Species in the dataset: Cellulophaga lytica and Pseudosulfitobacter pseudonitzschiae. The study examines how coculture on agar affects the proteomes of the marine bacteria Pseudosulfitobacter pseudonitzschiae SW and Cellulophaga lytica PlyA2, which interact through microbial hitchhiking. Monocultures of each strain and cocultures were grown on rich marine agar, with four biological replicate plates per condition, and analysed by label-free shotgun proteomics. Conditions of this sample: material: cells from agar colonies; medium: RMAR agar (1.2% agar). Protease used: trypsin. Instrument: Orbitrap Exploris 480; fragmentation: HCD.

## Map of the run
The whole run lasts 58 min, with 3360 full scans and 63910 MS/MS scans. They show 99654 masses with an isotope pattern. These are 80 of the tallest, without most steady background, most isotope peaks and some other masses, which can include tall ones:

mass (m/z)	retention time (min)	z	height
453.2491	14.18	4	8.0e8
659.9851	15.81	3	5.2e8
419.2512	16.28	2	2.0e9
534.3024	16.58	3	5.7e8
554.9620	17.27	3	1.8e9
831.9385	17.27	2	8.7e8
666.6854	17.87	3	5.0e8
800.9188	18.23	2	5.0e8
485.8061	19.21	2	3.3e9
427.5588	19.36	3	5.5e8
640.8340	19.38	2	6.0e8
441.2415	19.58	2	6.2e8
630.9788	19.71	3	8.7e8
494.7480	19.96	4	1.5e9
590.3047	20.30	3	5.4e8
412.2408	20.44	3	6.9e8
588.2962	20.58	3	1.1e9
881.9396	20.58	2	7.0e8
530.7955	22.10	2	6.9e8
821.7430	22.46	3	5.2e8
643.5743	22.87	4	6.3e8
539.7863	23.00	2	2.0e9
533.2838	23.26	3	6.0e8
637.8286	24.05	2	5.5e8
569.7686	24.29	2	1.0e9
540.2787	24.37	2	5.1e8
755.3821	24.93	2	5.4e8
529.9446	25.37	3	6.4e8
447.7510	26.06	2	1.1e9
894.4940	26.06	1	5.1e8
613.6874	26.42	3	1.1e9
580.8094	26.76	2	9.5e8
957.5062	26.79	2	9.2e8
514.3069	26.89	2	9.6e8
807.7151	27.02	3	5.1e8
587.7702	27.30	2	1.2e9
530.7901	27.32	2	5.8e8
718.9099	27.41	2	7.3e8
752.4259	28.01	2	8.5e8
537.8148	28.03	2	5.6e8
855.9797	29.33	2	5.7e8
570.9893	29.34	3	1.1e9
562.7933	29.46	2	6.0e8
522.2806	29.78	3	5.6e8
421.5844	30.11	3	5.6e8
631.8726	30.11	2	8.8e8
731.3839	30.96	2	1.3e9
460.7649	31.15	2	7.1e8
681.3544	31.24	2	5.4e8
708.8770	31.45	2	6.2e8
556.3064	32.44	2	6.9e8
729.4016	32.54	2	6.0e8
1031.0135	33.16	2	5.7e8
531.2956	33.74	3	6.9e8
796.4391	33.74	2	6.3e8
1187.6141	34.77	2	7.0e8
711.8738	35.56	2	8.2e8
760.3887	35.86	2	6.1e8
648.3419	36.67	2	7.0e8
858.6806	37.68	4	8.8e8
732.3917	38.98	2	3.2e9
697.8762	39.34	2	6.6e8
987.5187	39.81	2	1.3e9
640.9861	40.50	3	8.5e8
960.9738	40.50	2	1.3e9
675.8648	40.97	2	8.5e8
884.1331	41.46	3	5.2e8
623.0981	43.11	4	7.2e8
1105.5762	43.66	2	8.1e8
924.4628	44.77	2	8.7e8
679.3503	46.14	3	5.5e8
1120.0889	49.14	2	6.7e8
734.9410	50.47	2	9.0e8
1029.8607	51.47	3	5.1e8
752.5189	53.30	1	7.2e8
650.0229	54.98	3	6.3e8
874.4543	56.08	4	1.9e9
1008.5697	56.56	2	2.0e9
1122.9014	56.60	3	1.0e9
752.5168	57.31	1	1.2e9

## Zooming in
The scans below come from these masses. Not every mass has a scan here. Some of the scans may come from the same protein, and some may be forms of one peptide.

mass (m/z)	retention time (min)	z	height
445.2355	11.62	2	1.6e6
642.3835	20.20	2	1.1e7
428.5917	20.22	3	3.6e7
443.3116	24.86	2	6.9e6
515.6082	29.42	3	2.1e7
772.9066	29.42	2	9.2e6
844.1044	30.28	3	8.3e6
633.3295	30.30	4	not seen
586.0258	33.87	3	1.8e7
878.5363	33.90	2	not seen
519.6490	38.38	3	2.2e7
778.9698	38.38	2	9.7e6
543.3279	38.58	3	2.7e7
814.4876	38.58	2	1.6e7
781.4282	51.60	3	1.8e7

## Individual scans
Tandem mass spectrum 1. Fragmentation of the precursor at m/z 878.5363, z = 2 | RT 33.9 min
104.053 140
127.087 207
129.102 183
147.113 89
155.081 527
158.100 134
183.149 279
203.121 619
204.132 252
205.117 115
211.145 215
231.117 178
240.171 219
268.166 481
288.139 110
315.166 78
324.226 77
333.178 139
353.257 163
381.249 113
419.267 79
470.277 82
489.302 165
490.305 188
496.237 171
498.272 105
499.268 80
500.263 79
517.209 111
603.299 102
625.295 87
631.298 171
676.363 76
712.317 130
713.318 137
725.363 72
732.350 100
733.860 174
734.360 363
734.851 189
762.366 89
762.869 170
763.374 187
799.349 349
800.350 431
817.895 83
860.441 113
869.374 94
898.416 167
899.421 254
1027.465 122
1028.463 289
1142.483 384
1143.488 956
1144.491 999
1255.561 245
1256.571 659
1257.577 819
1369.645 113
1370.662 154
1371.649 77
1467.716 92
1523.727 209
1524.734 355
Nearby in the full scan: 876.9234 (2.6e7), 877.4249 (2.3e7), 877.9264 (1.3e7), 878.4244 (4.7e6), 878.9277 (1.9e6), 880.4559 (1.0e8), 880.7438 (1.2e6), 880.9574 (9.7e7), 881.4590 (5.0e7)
Fragment annotation:
mz,ion
129.102,y(1)-18
147.113,y(1)
Proposed peptide: KAVALSDEGKTVLALLK, 0.60
From: Lysine--tRNA ligase (lysS, F0RBA9), if the peptide is right

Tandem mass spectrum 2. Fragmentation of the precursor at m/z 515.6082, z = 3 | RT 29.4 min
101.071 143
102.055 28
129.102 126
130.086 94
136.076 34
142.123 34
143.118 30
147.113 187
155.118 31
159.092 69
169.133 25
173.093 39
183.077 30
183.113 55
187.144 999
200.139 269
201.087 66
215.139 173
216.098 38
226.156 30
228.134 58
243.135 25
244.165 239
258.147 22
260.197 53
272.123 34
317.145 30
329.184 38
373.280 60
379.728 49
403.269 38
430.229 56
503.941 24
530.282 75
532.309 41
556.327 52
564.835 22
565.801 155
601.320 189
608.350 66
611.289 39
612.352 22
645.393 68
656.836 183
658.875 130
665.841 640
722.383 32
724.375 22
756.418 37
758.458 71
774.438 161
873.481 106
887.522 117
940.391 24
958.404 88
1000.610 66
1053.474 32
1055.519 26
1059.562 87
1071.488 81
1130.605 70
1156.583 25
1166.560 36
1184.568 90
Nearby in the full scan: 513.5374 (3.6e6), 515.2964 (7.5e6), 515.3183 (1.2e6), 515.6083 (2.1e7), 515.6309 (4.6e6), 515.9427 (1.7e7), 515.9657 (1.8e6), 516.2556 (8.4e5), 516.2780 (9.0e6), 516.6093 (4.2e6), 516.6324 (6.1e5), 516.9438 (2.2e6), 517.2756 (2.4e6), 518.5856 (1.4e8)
Fragment annotation:
mz,ion
102.055,imm(E)
129.102,y(1)-18
130.086,y(1)-17
147.113,y(1)
159.092,imm(W)
173.093,int EA-28
183.077,int EA-18
187.144,y(3)^2
201.087,int EA
215.139,b(2)
243.135,int IE
260.197,y(2)
272.123,int EAA
373.280,y(3)
379.728,y(6)^2
530.282,y(8)^2
565.801,y(9)^2
601.320,y(10)^2
656.836,y(11)-18^2
665.841,y(11)^2
722.383,y(12)^2
758.458,y(6)
873.481,y(7)
1059.562,y(8)
1130.605,y(9)
Proposed peptide: TIEAAWDNRDLLK, 0.99
From: 2,3,4,5-tetrahydropyridine-2,6-dicarboxylate N-succinyltransferase (Celly_0077, F0RFH0)
Further peaks fit a co-eluting peptide: NLTSQLIEIEKQK [z=3] - b(2) 228.134, b(3) 329.184, y(3) 403.269, y(4) 532.309, y(5) 645.393, y(6) 774.438, y(7) 887.522, y(8) 1000.610

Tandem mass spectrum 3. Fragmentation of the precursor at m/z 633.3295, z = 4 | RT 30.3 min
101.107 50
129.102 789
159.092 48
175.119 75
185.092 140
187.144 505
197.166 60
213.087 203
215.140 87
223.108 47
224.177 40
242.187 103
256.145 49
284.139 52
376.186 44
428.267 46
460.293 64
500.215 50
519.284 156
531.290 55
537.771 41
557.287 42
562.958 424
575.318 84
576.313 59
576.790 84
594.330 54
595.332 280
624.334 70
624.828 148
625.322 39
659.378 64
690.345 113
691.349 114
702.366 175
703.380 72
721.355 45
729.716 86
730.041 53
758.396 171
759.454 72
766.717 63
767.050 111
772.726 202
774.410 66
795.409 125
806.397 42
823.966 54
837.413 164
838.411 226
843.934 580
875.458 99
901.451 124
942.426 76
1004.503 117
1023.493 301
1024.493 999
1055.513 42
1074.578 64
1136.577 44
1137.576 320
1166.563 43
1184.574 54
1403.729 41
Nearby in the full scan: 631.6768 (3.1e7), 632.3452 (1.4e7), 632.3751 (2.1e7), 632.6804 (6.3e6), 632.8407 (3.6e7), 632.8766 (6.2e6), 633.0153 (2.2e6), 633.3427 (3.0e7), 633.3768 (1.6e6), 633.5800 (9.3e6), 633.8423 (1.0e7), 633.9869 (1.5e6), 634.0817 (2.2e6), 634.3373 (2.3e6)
Fragment annotation:
mz,ion
101.107,imm(K)
159.092,imm(W)
175.119,y(1)
187.144,a(2)
215.140,b(2)
691.349,b(12)-17^2
703.380,y(6)
729.716,y(19)^3
772.726,y(20)^3
774.410,y(7)
875.458,y(8)
1004.503,y(9)
Proposed peptide: TIEAAWDNRDLLKETATQDAIR, 0.90
From: 2,3,4,5-tetrahydropyridine-2,6-dicarboxylate N-succinyltransferase (Celly_0077, F0RFH0)
Further peaks fit a co-eluting peptide: KIWFDDVVSR [z=2] - b(2) 242.187, b(3) 428.267, y(5) 575.318, y(6) 690.345, y(7) 837.413, y(8) 1023.493, y(9) 1136.577

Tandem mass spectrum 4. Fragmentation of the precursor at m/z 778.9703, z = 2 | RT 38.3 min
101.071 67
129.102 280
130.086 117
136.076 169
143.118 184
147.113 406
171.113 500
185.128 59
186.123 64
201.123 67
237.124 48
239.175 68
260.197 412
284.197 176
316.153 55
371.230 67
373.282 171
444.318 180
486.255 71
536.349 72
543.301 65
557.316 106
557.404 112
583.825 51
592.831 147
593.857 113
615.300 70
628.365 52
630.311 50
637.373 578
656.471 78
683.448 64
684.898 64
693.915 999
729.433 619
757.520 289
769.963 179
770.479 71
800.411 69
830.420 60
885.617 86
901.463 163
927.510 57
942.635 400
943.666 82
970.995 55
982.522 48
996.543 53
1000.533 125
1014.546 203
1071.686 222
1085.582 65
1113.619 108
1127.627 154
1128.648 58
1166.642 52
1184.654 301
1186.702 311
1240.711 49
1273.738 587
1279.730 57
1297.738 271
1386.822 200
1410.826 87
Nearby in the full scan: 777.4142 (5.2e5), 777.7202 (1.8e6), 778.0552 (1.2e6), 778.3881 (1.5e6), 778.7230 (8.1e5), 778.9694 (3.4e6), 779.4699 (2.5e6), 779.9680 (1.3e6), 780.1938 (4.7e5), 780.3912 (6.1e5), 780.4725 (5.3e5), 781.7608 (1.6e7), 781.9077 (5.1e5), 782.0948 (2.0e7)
Fragment annotation:
mz,ion
129.102,y(1)-18
130.086,y(1)-17
143.118,a(2)
147.113,y(1)
171.113,b(2)
185.128,int AL
186.123,int GK
201.123,int LS
260.197,y(2)
284.197,b(3)
316.153,int LSD
371.230,b(4)
373.282,y(3)
444.318,y(4)
486.255,b(5)
536.349,y(10)^2
557.316,b(11)^2
557.404,y(5)
583.825,b(12)-18^2
592.831,b(12)^2
593.857,y(11)^2
615.300,b(6)
628.365,y(12)-18^2
637.373,y(12)^2
656.471,y(6)
693.915,y(13)^2
729.433,y(14)^2
757.520,y(7)
769.963,precursor-18^2
800.411,b(8)
885.617,y(8)
901.463,b(9)
942.635,y(9)
982.522,b(10)-18
1000.533,b(10)
1071.686,y(10)
1113.619,b(11)
1166.642,b(12)-18
1184.654,b(12)
1186.702,y(11)
1273.738,y(12)
1279.730,b(13)-18
1297.738,b(13)
1386.822,y(13)
1410.826,b(14)
Proposed peptide: VALSDEGKTVLALLK, 0.99
From: Lysine--tRNA ligase (lysS, F0RBA9)

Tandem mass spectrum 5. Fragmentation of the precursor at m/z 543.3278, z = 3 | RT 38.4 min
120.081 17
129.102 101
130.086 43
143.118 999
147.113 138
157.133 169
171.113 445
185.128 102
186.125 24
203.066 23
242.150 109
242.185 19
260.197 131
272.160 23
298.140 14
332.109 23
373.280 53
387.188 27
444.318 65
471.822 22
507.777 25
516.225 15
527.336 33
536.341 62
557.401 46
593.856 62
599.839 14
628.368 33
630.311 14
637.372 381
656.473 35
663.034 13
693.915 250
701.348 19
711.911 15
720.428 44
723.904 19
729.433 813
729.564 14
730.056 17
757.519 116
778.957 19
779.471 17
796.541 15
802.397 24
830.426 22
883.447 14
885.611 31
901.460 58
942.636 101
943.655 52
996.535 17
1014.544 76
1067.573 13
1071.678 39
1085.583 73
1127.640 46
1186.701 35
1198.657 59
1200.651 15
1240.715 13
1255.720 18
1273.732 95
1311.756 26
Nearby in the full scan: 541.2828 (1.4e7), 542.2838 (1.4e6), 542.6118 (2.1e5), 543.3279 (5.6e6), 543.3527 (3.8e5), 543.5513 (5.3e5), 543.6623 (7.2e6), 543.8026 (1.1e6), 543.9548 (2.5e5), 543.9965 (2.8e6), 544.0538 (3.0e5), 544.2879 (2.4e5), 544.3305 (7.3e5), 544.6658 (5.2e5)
Against scan 4, this peptide measures about 71.04 Da heavier. The peaks in common include scan 4's y(10), y(10)^2, y(11), y(11)^2, y(12), y(12)^2, y(13)^2 and y(14)^2. Shifted by that mass: that scan's b(2) to 242.150 (b(3) here).
Fragment annotation:
mz,ion
129.102,y(1)-18
130.086,y(1)-17
143.118,a(2)
147.113,y(1)
157.133,int AL-28
171.113,b(2)
185.128,int AL
186.125,int GK
203.066,int SD
242.150,b(3)
242.185,y(2)-18
260.197,y(2)
272.160,int ALS
332.109,int SDE
373.280,y(3)
387.188,int ALSD
444.318,y(4)
471.822,y(9)^2
527.336,y(10)-18^2
536.341,y(10)^2
557.401,y(5)
593.856,y(11)^2
628.368,y(12)-18^2
637.372,y(12)^2
656.473,y(6)
693.915,y(13)^2
720.428,y(14)-18^2
729.433,y(14)^2
757.519,y(7)
885.611,y(8)
942.636,y(9)
1071.678,y(10)
1186.701,y(11)
1255.720,y(12)-18
1273.732,y(12)
Proposed peptide: AVALSDEGKTVLALLK, 0.99
From: Lysine--tRNA ligase (lysS, F0RBA9)

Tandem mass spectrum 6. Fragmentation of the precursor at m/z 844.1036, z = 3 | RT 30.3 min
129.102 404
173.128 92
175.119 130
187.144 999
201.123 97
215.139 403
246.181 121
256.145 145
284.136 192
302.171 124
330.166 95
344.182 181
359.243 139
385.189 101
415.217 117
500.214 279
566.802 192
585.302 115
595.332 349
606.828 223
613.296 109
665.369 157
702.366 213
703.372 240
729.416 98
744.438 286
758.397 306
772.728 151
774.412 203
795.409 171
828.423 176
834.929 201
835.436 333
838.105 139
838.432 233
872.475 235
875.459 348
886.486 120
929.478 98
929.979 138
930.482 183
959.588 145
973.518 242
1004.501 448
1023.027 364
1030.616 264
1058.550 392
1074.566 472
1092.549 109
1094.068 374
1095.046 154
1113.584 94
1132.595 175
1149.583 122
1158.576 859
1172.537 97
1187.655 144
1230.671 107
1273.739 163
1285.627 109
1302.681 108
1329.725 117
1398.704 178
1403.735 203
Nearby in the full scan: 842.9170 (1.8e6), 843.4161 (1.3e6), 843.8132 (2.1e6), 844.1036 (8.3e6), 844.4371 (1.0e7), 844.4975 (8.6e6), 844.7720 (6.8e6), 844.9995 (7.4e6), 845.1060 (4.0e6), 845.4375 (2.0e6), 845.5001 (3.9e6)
The same neutral mass as scan 3, at another charge and at about the same time. Shared peaks include scan 3's b(2), y(1), y(6), y(7), y(8), y(9) and y(20)^3.
Fragment annotation:
mz,ion
175.119,y(1)
187.144,a(2)
215.139,b(2)
344.182,b(3)
359.243,y(3)
415.217,b(4)
566.802,y(10)^2
585.302,y(5)-17
703.372,y(6)
772.728,y(20)^3
774.412,y(7)
828.423,b(14)^2
838.105,precursor-18^3
838.432,precursor-17^3
872.475,y(15)^2
875.459,y(8)
929.979,y(16)^2
930.482,y(16)^2+i
1004.501,y(9)
1023.027,y(17)^2
1058.550,y(18)^2
1094.068,y(19)^2
1132.595,y(10)
1149.583,y(20)-18^2
1158.576,y(20)^2
1172.537,b(10)
1285.627,b(11)
1398.704,b(12)
Proposed peptide: TIEAAWDNRDLLKETATQDAIR, 0.99
From: 2,3,4,5-tetrahydropyridine-2,6-dicarboxylate N-succinyltransferase (Celly_0077, F0RFH0)
Further peaks fit a co-eluting peptide: SITLDKATDVSVVLVK [z=2] - b(2) 201.123, y(2) 246.181, b(3) 302.171, b(7) 729.416, y(10) 1030.616, y(12) 1273.739, b(13) 1329.725

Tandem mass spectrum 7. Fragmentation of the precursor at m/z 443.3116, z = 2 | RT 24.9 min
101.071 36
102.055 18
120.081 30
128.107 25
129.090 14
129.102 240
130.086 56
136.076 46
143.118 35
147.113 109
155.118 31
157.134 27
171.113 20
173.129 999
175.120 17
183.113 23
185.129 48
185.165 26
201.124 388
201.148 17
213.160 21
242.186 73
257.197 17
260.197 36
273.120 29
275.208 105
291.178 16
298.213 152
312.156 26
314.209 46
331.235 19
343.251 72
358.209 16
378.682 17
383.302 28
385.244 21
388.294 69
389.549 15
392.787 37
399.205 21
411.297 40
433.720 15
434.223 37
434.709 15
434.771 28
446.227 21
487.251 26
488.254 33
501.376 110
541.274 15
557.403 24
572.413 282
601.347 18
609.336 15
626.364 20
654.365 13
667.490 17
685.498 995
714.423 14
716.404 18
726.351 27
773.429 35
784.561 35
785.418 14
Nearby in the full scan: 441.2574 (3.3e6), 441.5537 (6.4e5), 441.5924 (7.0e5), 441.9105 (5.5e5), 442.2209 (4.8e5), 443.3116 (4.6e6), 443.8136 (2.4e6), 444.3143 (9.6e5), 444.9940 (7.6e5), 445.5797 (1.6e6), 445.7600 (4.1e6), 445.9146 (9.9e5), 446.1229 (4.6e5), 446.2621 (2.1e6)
Fragment annotation:
mz,ion
129.102,y(1)-18
130.086,y(1)-17
147.113,y(1)
157.134,int LA-28
173.129,a(2)
183.113,b(2)-18
185.129,int LA
185.165,int VL-28
201.124,b(2)
213.160,int VL
242.186,int LK
257.197,y(2)-18
275.208,y(2)
298.213,int LAL
314.209,b(3)
343.251,y(6)^2
385.244,b(4)
388.294,y(3)
392.787,y(7)^2
411.297,int LALL
501.376,y(4)
572.413,y(5)
685.498,y(6)
784.561,y(7)
Proposed peptide: TVLALLKK, 0.99
From: Lysine--tRNA ligase (lysS, F0RBA9)

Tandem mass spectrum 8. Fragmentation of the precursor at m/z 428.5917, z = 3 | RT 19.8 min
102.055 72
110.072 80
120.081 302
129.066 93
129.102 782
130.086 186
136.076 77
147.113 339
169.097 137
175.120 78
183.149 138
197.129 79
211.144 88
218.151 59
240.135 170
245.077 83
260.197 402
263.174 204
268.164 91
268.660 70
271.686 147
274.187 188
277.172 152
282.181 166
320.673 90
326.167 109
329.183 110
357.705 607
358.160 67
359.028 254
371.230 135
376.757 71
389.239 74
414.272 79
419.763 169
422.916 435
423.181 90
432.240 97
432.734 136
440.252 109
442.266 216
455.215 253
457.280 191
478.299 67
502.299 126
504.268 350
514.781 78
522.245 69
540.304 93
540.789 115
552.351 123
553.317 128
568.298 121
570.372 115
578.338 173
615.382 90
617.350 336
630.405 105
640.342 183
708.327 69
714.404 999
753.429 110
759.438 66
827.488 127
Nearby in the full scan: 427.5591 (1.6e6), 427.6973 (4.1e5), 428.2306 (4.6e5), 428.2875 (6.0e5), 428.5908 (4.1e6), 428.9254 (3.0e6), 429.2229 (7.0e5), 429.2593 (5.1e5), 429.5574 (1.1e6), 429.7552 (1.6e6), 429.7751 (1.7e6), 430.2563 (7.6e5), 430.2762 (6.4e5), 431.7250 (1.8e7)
Fragment annotation:
mz,ion
102.055,imm(E)
129.102,y(1)-18
130.086,y(1)-17
147.113,y(1)
183.149,int LP-28
211.144,int LP
245.077,int DE
260.197,y(2)
277.172,b(5)-17^2
329.183,b(3)
357.705,y(6)^2
358.160,int LDE
371.230,y(3)-18
389.239,y(3)
422.916,precursor-17^3
440.252,b(4)-17
442.266,int AEKL
455.215,int PLDE
457.280,b(4)
478.299,y(8)^2
504.268,y(4)
552.351,b(5)-18
568.298,int PLDEL
578.338,y(10)^2
617.350,y(5)
714.404,y(6)
827.488,y(7)
Proposed peptide: KAEKLPLDELK, 0.99
From: Lysine--tRNA ligase (lysS, F0RBA9)

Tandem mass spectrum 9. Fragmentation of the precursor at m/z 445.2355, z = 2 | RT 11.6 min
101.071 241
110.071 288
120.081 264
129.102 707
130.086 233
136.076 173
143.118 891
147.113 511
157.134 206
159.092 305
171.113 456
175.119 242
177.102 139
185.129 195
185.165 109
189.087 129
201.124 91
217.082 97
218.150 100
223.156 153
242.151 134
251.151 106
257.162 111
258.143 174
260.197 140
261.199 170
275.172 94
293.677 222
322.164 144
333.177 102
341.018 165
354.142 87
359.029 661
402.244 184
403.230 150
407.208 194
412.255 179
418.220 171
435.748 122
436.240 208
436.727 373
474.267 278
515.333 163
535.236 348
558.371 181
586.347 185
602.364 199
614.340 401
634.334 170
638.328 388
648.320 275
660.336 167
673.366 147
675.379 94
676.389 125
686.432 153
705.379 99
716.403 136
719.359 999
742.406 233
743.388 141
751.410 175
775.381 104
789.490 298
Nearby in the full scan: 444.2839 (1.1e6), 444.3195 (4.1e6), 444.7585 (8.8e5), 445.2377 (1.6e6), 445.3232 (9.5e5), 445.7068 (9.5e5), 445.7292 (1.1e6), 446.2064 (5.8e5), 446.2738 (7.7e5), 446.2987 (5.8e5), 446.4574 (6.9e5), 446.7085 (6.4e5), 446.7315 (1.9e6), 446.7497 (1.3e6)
Compared with scan 5, this peptide measures about 738.51 Da lighter. Shared peaks include scan 5's b(2), b(3) and y(1). Shifted by that mass: scan 5's y(10) to 333.177 (y(3) here), y(12) to 535.236 (y(5) here).
Fragment annotation:
mz,ion
129.102,y(1)-18
130.086,y(1)-17
143.118,a(2)
147.113,y(1)
171.113,b(2)
242.151,b(3)
333.177,y(3)
535.236,y(5)
648.320,y(6)
719.359,y(7)
Proposed peptide: AVALSDEGK, 0.98
From: Lysine--tRNA ligase (lysS, F0RBA9)

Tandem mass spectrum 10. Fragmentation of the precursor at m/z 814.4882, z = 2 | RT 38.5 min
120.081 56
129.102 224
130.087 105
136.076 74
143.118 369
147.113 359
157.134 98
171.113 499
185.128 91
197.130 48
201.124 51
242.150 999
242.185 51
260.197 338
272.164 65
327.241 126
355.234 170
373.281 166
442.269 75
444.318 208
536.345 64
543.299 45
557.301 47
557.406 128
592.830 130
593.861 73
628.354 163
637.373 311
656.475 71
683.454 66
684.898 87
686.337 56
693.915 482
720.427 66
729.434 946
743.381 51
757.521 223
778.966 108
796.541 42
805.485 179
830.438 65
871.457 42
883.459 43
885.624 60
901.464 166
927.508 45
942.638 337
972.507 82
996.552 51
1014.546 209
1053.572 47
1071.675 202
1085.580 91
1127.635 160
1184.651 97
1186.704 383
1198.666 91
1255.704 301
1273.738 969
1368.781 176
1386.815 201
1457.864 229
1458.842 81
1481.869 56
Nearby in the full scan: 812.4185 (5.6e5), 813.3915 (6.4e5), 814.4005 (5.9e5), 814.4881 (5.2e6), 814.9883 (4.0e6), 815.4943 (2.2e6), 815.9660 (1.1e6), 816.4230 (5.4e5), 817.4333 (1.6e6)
The same neutral mass as scan 5, at another charge and at about the same time. Recurring here: that scan's y(10), y(10)^2, y(11), y(11)^2, y(12), y(12)^2, y(13)^2 and y(14)^2.
Fragment annotation:
mz,ion
129.102,y(1)-18
130.087,y(1)-17
143.118,a(2)
147.113,y(1)
157.134,int AL-28
171.113,b(2)
185.128,int AL
201.124,int LS
242.150,b(3)
242.185,y(2)-18
260.197,y(2)
327.241,a(4)
355.234,b(4)
373.281,y(3)
442.269,b(5)
444.318,y(4)
536.345,y(10)^2
557.301,b(6)
557.406,y(5)
592.830,b(12)^2
593.861,y(11)^2
628.354,b(13)^2
637.373,y(12)^2
656.475,y(6)
684.898,b(14)^2
686.337,b(7)
693.915,y(13)^2
720.427,y(14)-18^2
729.434,y(14)^2
757.521,y(7)
778.966,y(15)^2
805.485,precursor-18^2
871.457,b(9)
885.624,y(8)
942.638,y(9)
972.507,b(10)
1053.572,b(11)-18
1071.675,y(10)
1184.651,b(12)
1186.704,y(11)
1255.704,b(13)
1273.738,y(12)
1368.781,b(14)
1386.815,y(13)
1457.864,y(14)
1481.869,b(15)
Proposed peptide: AVALSDEGKTVLALLK, 0.99
From: Lysine--tRNA ligase (lysS, F0RBA9)

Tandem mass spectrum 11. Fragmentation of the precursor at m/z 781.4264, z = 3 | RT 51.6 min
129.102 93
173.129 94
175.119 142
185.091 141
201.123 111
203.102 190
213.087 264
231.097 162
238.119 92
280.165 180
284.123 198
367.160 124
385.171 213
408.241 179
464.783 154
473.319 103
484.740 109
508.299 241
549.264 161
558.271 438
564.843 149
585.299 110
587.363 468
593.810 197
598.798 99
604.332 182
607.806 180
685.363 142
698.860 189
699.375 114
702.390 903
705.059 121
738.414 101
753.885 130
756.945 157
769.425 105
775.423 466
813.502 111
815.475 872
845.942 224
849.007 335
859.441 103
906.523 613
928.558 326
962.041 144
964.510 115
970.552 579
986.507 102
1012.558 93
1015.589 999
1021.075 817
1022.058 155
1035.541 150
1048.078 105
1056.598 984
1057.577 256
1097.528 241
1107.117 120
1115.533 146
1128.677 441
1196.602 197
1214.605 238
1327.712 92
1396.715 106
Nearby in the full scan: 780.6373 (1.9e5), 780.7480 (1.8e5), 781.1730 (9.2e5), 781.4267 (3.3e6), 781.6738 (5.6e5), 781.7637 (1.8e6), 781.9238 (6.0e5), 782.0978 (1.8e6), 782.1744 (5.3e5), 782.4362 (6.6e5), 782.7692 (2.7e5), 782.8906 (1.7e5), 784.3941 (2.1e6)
Fragment annotation:
mz,ion
173.129,int IS-28
175.119,y(1)
201.123,int IS
203.102,a(2)
213.087,b(2)-18
231.097,b(2)
284.123,b(3)-18
385.171,b(4)-18
408.241,y(7)^2
464.783,y(8)^2
473.319,y(4)
484.740,b(9)-18^2
508.299,y(9)^2
549.264,b(10)-18^2
558.271,b(10)^2
564.843,y(10)^2
587.363,y(5)
598.798,b(11)-18^2
607.806,b(11)^2
685.363,y(6)-17
698.860,b(13)-18^2
702.390,y(6)
738.414,y(20)^3
756.945,y(13)^2
775.423,precursor-18^3
815.475,y(7)
849.007,y(15)^2
906.523,y(16)^2
928.558,y(8)
962.041,y(17)-17^2
970.552,y(17)^2
1012.558,y(18)-17^2
1015.589,y(9)
1021.075,y(18)^2
1048.078,y(19)-17^2
1056.598,y(19)^2
1097.528,b(10)-18
1107.117,y(20)^2
1115.533,b(10)
1128.677,y(10)
1196.602,b(11)-18
1214.605,b(11)
1396.715,b(13)-18
Proposed peptide: ETATQDAIREVISLIDNGKLR, 0.99
From: 2,3,4,5-tetrahydropyridine-2,6-dicarboxylate N-succinyltransferase (Celly_0077, F0RFH0)

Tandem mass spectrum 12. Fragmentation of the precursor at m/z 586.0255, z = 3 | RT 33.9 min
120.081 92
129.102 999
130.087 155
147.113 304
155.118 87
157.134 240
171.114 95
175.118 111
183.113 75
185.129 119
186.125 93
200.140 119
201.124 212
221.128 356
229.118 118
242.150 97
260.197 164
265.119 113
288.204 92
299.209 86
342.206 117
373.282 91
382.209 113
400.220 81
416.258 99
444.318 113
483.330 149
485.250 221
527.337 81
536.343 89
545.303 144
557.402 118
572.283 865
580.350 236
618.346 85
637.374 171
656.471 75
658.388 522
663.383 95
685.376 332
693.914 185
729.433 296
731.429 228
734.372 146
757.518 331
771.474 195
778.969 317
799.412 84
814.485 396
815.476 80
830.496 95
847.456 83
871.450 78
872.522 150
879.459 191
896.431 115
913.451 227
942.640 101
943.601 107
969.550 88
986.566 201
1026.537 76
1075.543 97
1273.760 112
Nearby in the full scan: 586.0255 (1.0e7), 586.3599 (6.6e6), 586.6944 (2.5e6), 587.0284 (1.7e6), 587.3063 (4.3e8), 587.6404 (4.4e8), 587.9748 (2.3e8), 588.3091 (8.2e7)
Against scan 10, the neutral mass is about 128.09 Da heavier. Shared peaks include scan 10's y(6), y(7), y(9), y(10)^2, y(12)^2, y(13)^2, y(14)^2 and y(15)^2. Shifted by that mass: scan 10's b(2) to 299.209 (b(3) here), b(4) to 483.330 (b(5) here).
Fragment annotation:
mz,ion
129.102,y(1)-18
130.087,y(1)-17
147.113,y(1)
183.113,b(2)-17
200.140,b(2)
242.150,int AVA
260.197,y(2)
299.209,b(3)
373.282,y(3)
444.318,y(4)
483.330,b(5)
527.337,y(10)-18^2
536.343,y(10)^2
557.402,y(5)
580.350,precursor-17^3
637.374,y(12)^2
656.471,y(6)
693.914,y(13)^2
729.433,y(14)^2
757.518,y(7)
778.969,y(15)^2
814.485,y(16)^2
871.450,b(9)
942.640,y(9)
Proposed peptide: KAVALSDEGKTVLALLK, 0.99
From: Lysine--tRNA ligase (lysS, F0RBA9)
Further peaks fit a co-eluting peptide: ALNTILEAGLR [z=2] - y(1) 175.118, b(2) 185.129, y(2) 288.204, b(4) 400.220, y(5) 545.303, y(6) 658.388, y(7) 771.474, y(8) 872.522, y(9) 986.566

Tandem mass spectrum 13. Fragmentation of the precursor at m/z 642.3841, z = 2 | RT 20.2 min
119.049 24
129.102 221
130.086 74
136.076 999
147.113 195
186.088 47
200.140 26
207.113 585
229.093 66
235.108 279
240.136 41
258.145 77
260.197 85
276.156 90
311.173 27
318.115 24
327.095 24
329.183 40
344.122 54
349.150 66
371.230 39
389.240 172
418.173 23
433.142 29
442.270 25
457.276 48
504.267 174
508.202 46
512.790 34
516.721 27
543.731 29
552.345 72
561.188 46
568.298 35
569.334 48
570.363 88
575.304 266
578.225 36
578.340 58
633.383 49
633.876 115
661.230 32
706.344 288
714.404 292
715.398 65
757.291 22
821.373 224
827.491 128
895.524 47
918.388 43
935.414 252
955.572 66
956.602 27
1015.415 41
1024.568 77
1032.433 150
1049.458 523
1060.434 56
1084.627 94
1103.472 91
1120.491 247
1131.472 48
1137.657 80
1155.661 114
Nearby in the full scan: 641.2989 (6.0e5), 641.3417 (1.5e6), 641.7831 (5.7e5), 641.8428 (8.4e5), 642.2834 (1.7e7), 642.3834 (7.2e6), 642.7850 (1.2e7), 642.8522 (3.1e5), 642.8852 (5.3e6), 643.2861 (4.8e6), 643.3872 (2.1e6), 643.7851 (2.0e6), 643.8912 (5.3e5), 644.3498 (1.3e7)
The same neutral mass as scan 8, in a different charge state and at about the same time. The peaks in common include that scan's b(4), y(1), y(2), y(3), y(4), y(6), y(7) and y(10)^2.
Fragment annotation:
mz,ion
129.102,y(1)-18
130.086,y(1)-17
147.113,y(1)
200.140,b(2)
260.197,y(2)
311.173,b(3)-18
329.183,b(3)
371.230,y(3)-18
389.240,y(3)
442.270,int AEKL
457.276,b(4)
504.267,y(4)
512.790,b(9)^2
552.345,b(5)-18
568.298,int PLDEL
569.334,b(10)^2
570.363,b(5)
578.340,y(10)^2
633.383,precursor-18^2
633.876,precursor-17^2
714.404,y(6)
827.491,y(7)
895.524,b(8)
955.572,y(8)
1024.568,b(9)
1084.627,y(9)
1137.657,b(10)
1155.661,y(10)
Proposed peptide: KAEKLPLDELK, 0.99
From: Lysine--tRNA ligase (lysS, F0RBA9)
Further peaks fit a co-eluting peptide: YANNDMADLEK [z=2] - b(2) 235.108, y(2) 276.156, b(3) 349.150, y(5) 575.304, b(5) 578.225, y(6) 706.344, y(7) 821.373, y(8) 935.414, y(9) 1049.458, y(10) 1120.491

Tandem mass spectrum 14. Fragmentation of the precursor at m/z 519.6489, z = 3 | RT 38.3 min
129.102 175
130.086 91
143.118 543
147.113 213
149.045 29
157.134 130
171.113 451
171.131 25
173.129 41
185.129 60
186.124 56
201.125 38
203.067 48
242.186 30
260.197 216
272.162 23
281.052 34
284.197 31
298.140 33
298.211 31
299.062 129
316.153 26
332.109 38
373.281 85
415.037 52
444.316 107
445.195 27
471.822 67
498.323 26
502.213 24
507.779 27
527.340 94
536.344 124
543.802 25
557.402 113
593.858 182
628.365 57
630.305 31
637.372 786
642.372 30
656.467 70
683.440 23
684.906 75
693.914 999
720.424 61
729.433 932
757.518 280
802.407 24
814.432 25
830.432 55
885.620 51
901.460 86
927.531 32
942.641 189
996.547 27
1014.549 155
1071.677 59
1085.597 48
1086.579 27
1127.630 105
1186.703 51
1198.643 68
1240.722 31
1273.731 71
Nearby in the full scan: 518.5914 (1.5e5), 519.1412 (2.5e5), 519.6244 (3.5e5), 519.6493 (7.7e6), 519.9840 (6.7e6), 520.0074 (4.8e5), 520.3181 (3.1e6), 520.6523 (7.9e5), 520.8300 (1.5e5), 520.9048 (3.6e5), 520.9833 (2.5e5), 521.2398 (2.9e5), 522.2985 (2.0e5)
Same neutral mass as scan 4, in a different charge state and at about the same time. Recurring here: scan 4's y(10), y(10)^2, y(11), y(11)^2, y(12), y(12)^2, y(13)^2 and y(14)^2.
Fragment annotation:
mz,ion
129.102,y(1)-18
130.086,y(1)-17
143.118,a(2)
147.113,y(1)
157.134,int AL-28
171.113,b(2)
173.129,int LS-28
185.129,int AL
186.124,int GK
201.125,int LS
203.067,int SD
242.186,y(2)-18
260.197,y(2)
272.162,int ALS
284.197,b(3)
298.140,int LSD-18
298.211,int LAL
316.153,int LSD
332.109,int SDE
373.281,y(3)
444.316,y(4)
445.195,int LSDE
471.822,y(9)^2
527.340,y(10)-18^2
536.344,y(10)^2
557.402,y(5)
593.858,y(11)^2
628.365,y(12)-18^2
637.372,y(12)^2
656.467,y(6)
684.906,y(13)-18^2
693.914,y(13)^2
720.424,y(14)-18^2
729.433,y(14)^2
757.518,y(7)
885.620,y(8)
901.460,b(9)
942.641,y(9)
1071.677,y(10)
1186.703,y(11)
1273.731,y(12)
Proposed peptide: VALSDEGKTVLALLK, 0.99
From: Lysine--tRNA ligase (lysS, F0RBA9)

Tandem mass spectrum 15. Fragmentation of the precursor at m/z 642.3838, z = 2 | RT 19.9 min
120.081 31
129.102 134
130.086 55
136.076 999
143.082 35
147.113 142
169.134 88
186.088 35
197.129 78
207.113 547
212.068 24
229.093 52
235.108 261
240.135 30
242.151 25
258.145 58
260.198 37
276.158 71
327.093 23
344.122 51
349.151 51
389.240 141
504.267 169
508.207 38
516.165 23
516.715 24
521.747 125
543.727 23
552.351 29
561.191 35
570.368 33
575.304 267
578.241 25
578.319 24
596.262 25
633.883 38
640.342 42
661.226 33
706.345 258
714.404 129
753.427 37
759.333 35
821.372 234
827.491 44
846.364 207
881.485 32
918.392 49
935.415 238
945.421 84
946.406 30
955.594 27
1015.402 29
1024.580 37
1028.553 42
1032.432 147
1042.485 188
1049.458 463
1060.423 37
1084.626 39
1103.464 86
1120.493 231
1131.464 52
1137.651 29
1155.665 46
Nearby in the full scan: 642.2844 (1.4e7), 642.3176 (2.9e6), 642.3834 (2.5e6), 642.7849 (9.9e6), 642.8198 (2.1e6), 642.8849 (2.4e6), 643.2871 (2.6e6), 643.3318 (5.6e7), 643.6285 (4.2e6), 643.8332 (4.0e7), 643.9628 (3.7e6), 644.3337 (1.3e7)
The same neutral mass as scan 8, at another charge and at about the same time. Recurring here: scan 8's y(1), y(2), y(3), y(4), y(6) and y(7).
Fragment annotation:
mz,ion
129.102,y(1)-18
130.086,y(1)-17
147.113,y(1)
260.198,y(2)
389.240,y(3)
504.267,y(4)
552.351,b(5)-18
570.368,b(5)
714.404,y(6)
827.491,y(7)
955.594,y(8)
1024.580,b(9)
1084.626,y(9)
1137.651,b(10)
1155.665,y(10)
Proposed peptide: KAEKLPLDELK, 0.90
From: Lysine--tRNA ligase (lysS, F0RBA9)
Further peaks fit a co-eluting peptide: YANNDMADLEK [z=2] - b(2) 235.108, y(2) 276.158, b(3) 349.151, y(5) 575.304, y(6) 706.345, y(7) 821.372, y(8) 935.415, y(9) 1049.458, y(10) 1120.493

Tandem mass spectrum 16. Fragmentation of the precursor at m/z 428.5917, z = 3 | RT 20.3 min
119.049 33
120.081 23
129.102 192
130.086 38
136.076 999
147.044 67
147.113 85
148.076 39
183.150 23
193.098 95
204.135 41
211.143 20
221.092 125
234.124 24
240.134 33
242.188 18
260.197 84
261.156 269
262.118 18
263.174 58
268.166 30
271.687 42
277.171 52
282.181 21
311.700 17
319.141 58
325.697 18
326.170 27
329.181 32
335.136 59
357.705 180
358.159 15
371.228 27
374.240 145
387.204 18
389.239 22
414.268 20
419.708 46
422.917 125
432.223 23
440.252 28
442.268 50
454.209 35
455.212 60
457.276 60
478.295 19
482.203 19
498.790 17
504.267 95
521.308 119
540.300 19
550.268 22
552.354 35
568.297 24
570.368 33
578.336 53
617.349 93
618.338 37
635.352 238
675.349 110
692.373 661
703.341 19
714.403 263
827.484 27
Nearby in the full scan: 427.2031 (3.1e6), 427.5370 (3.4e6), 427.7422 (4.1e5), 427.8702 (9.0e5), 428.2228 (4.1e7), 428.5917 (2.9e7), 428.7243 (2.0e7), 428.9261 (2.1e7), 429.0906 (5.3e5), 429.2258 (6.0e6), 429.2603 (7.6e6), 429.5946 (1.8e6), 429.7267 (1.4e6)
Same precursor as scan 8. Recurring here: that scan's y(3), y(4), y(5), y(6), y(6)^2, y(7), y(8)^2 and y(10)^2.
Fragment annotation:
mz,ion
129.102,y(1)-18
130.086,y(1)-17
147.113,y(1)
242.188,y(2)-18
260.197,y(2)
277.171,b(5)-17^2
325.697,b(6)-17^2
326.170,int PLD
329.181,b(3)
357.705,y(6)^2
358.159,int LDE
371.228,y(3)-18
389.239,y(3)
422.917,precursor-17^3
440.252,b(4)-17
442.268,int AEKL
455.212,int PLDE
457.276,b(4)
478.295,y(8)^2
504.267,y(4)
552.354,b(5)-18
568.297,int PLDEL
570.368,b(5)
578.336,y(10)^2
617.349,y(5)
714.403,y(6)
827.484,y(7)
Proposed peptide: KAEKLPLDELK, 0.99
From: Lysine--tRNA ligase (lysS, F0RBA9)
Further peaks fit a co-eluting peptide: YGNFIGGK [z=2] - y(2) 204.135, b(2) 221.092, y(3) 261.156, b(3) 335.136, y(4) 374.240, b(4) 482.203, y(5) 521.308, y(6) 635.352, y(7) 692.373

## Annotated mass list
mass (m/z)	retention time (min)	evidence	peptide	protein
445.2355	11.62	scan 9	AVALSDEGK	lysS
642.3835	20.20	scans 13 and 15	KAEKLPLDELK	lysS
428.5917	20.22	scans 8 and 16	KAEKLPLDELK	lysS
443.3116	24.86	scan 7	TVLALLKK	lysS
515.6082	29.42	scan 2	TIEAAWDNRDLLK	2,3,4,5-tetrahydropyridine-2,6-dicarboxylate N-succinyltransferase (F0RFH0)
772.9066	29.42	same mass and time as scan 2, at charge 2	TIEAAWDNRDLLK	2,3,4,5-tetrahydropyridine-2,6-dicarboxylate N-succinyltransferase (F0RFH0)
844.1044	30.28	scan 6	TIEAAWDNRDLLKETATQDAIR	2,3,4,5-tetrahydropyridine-2,6-dicarboxylate N-succinyltransferase (F0RFH0)
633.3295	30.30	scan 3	TIEAAWDNRDLLKETATQDAIR	2,3,4,5-tetrahydropyridine-2,6-dicarboxylate N-succinyltransferase (F0RFH0)
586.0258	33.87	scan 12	KAVALSDEGKTVLALLK	lysS
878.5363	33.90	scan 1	KAVALSDEGKTVLALLK (uncertain)	lysS, if the peptide is right
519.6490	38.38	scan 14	VALSDEGKTVLALLK	lysS
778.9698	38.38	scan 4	VALSDEGKTVLALLK	lysS
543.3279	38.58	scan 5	AVALSDEGKTVLALLK	lysS
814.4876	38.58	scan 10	AVALSDEGKTVLALLK	lysS
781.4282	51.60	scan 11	ETATQDAIREVISLIDNGKLR	2,3,4,5-tetrahydropyridine-2,6-dicarboxylate N-succinyltransferase (F0RFH0)

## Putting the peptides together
- Scans 2, 3, 6 and 11: 3 peptides of 2,3,4,5-tetrahydropyridine-2,6-dicarboxylate N-succinyltransferase (Celly_0077, F0RFH0). These scans cover residues 7-40 of its 271 residues.
- Scans 4, 5, 7, 8, 9, 10, 12, 13, 14, 15 and 16: 6 peptides of Lysine--tRNA ligase (lysS, F0RBA9). These scans cover residues 499-526 of its 563 residues. Scan 1 may belong here too.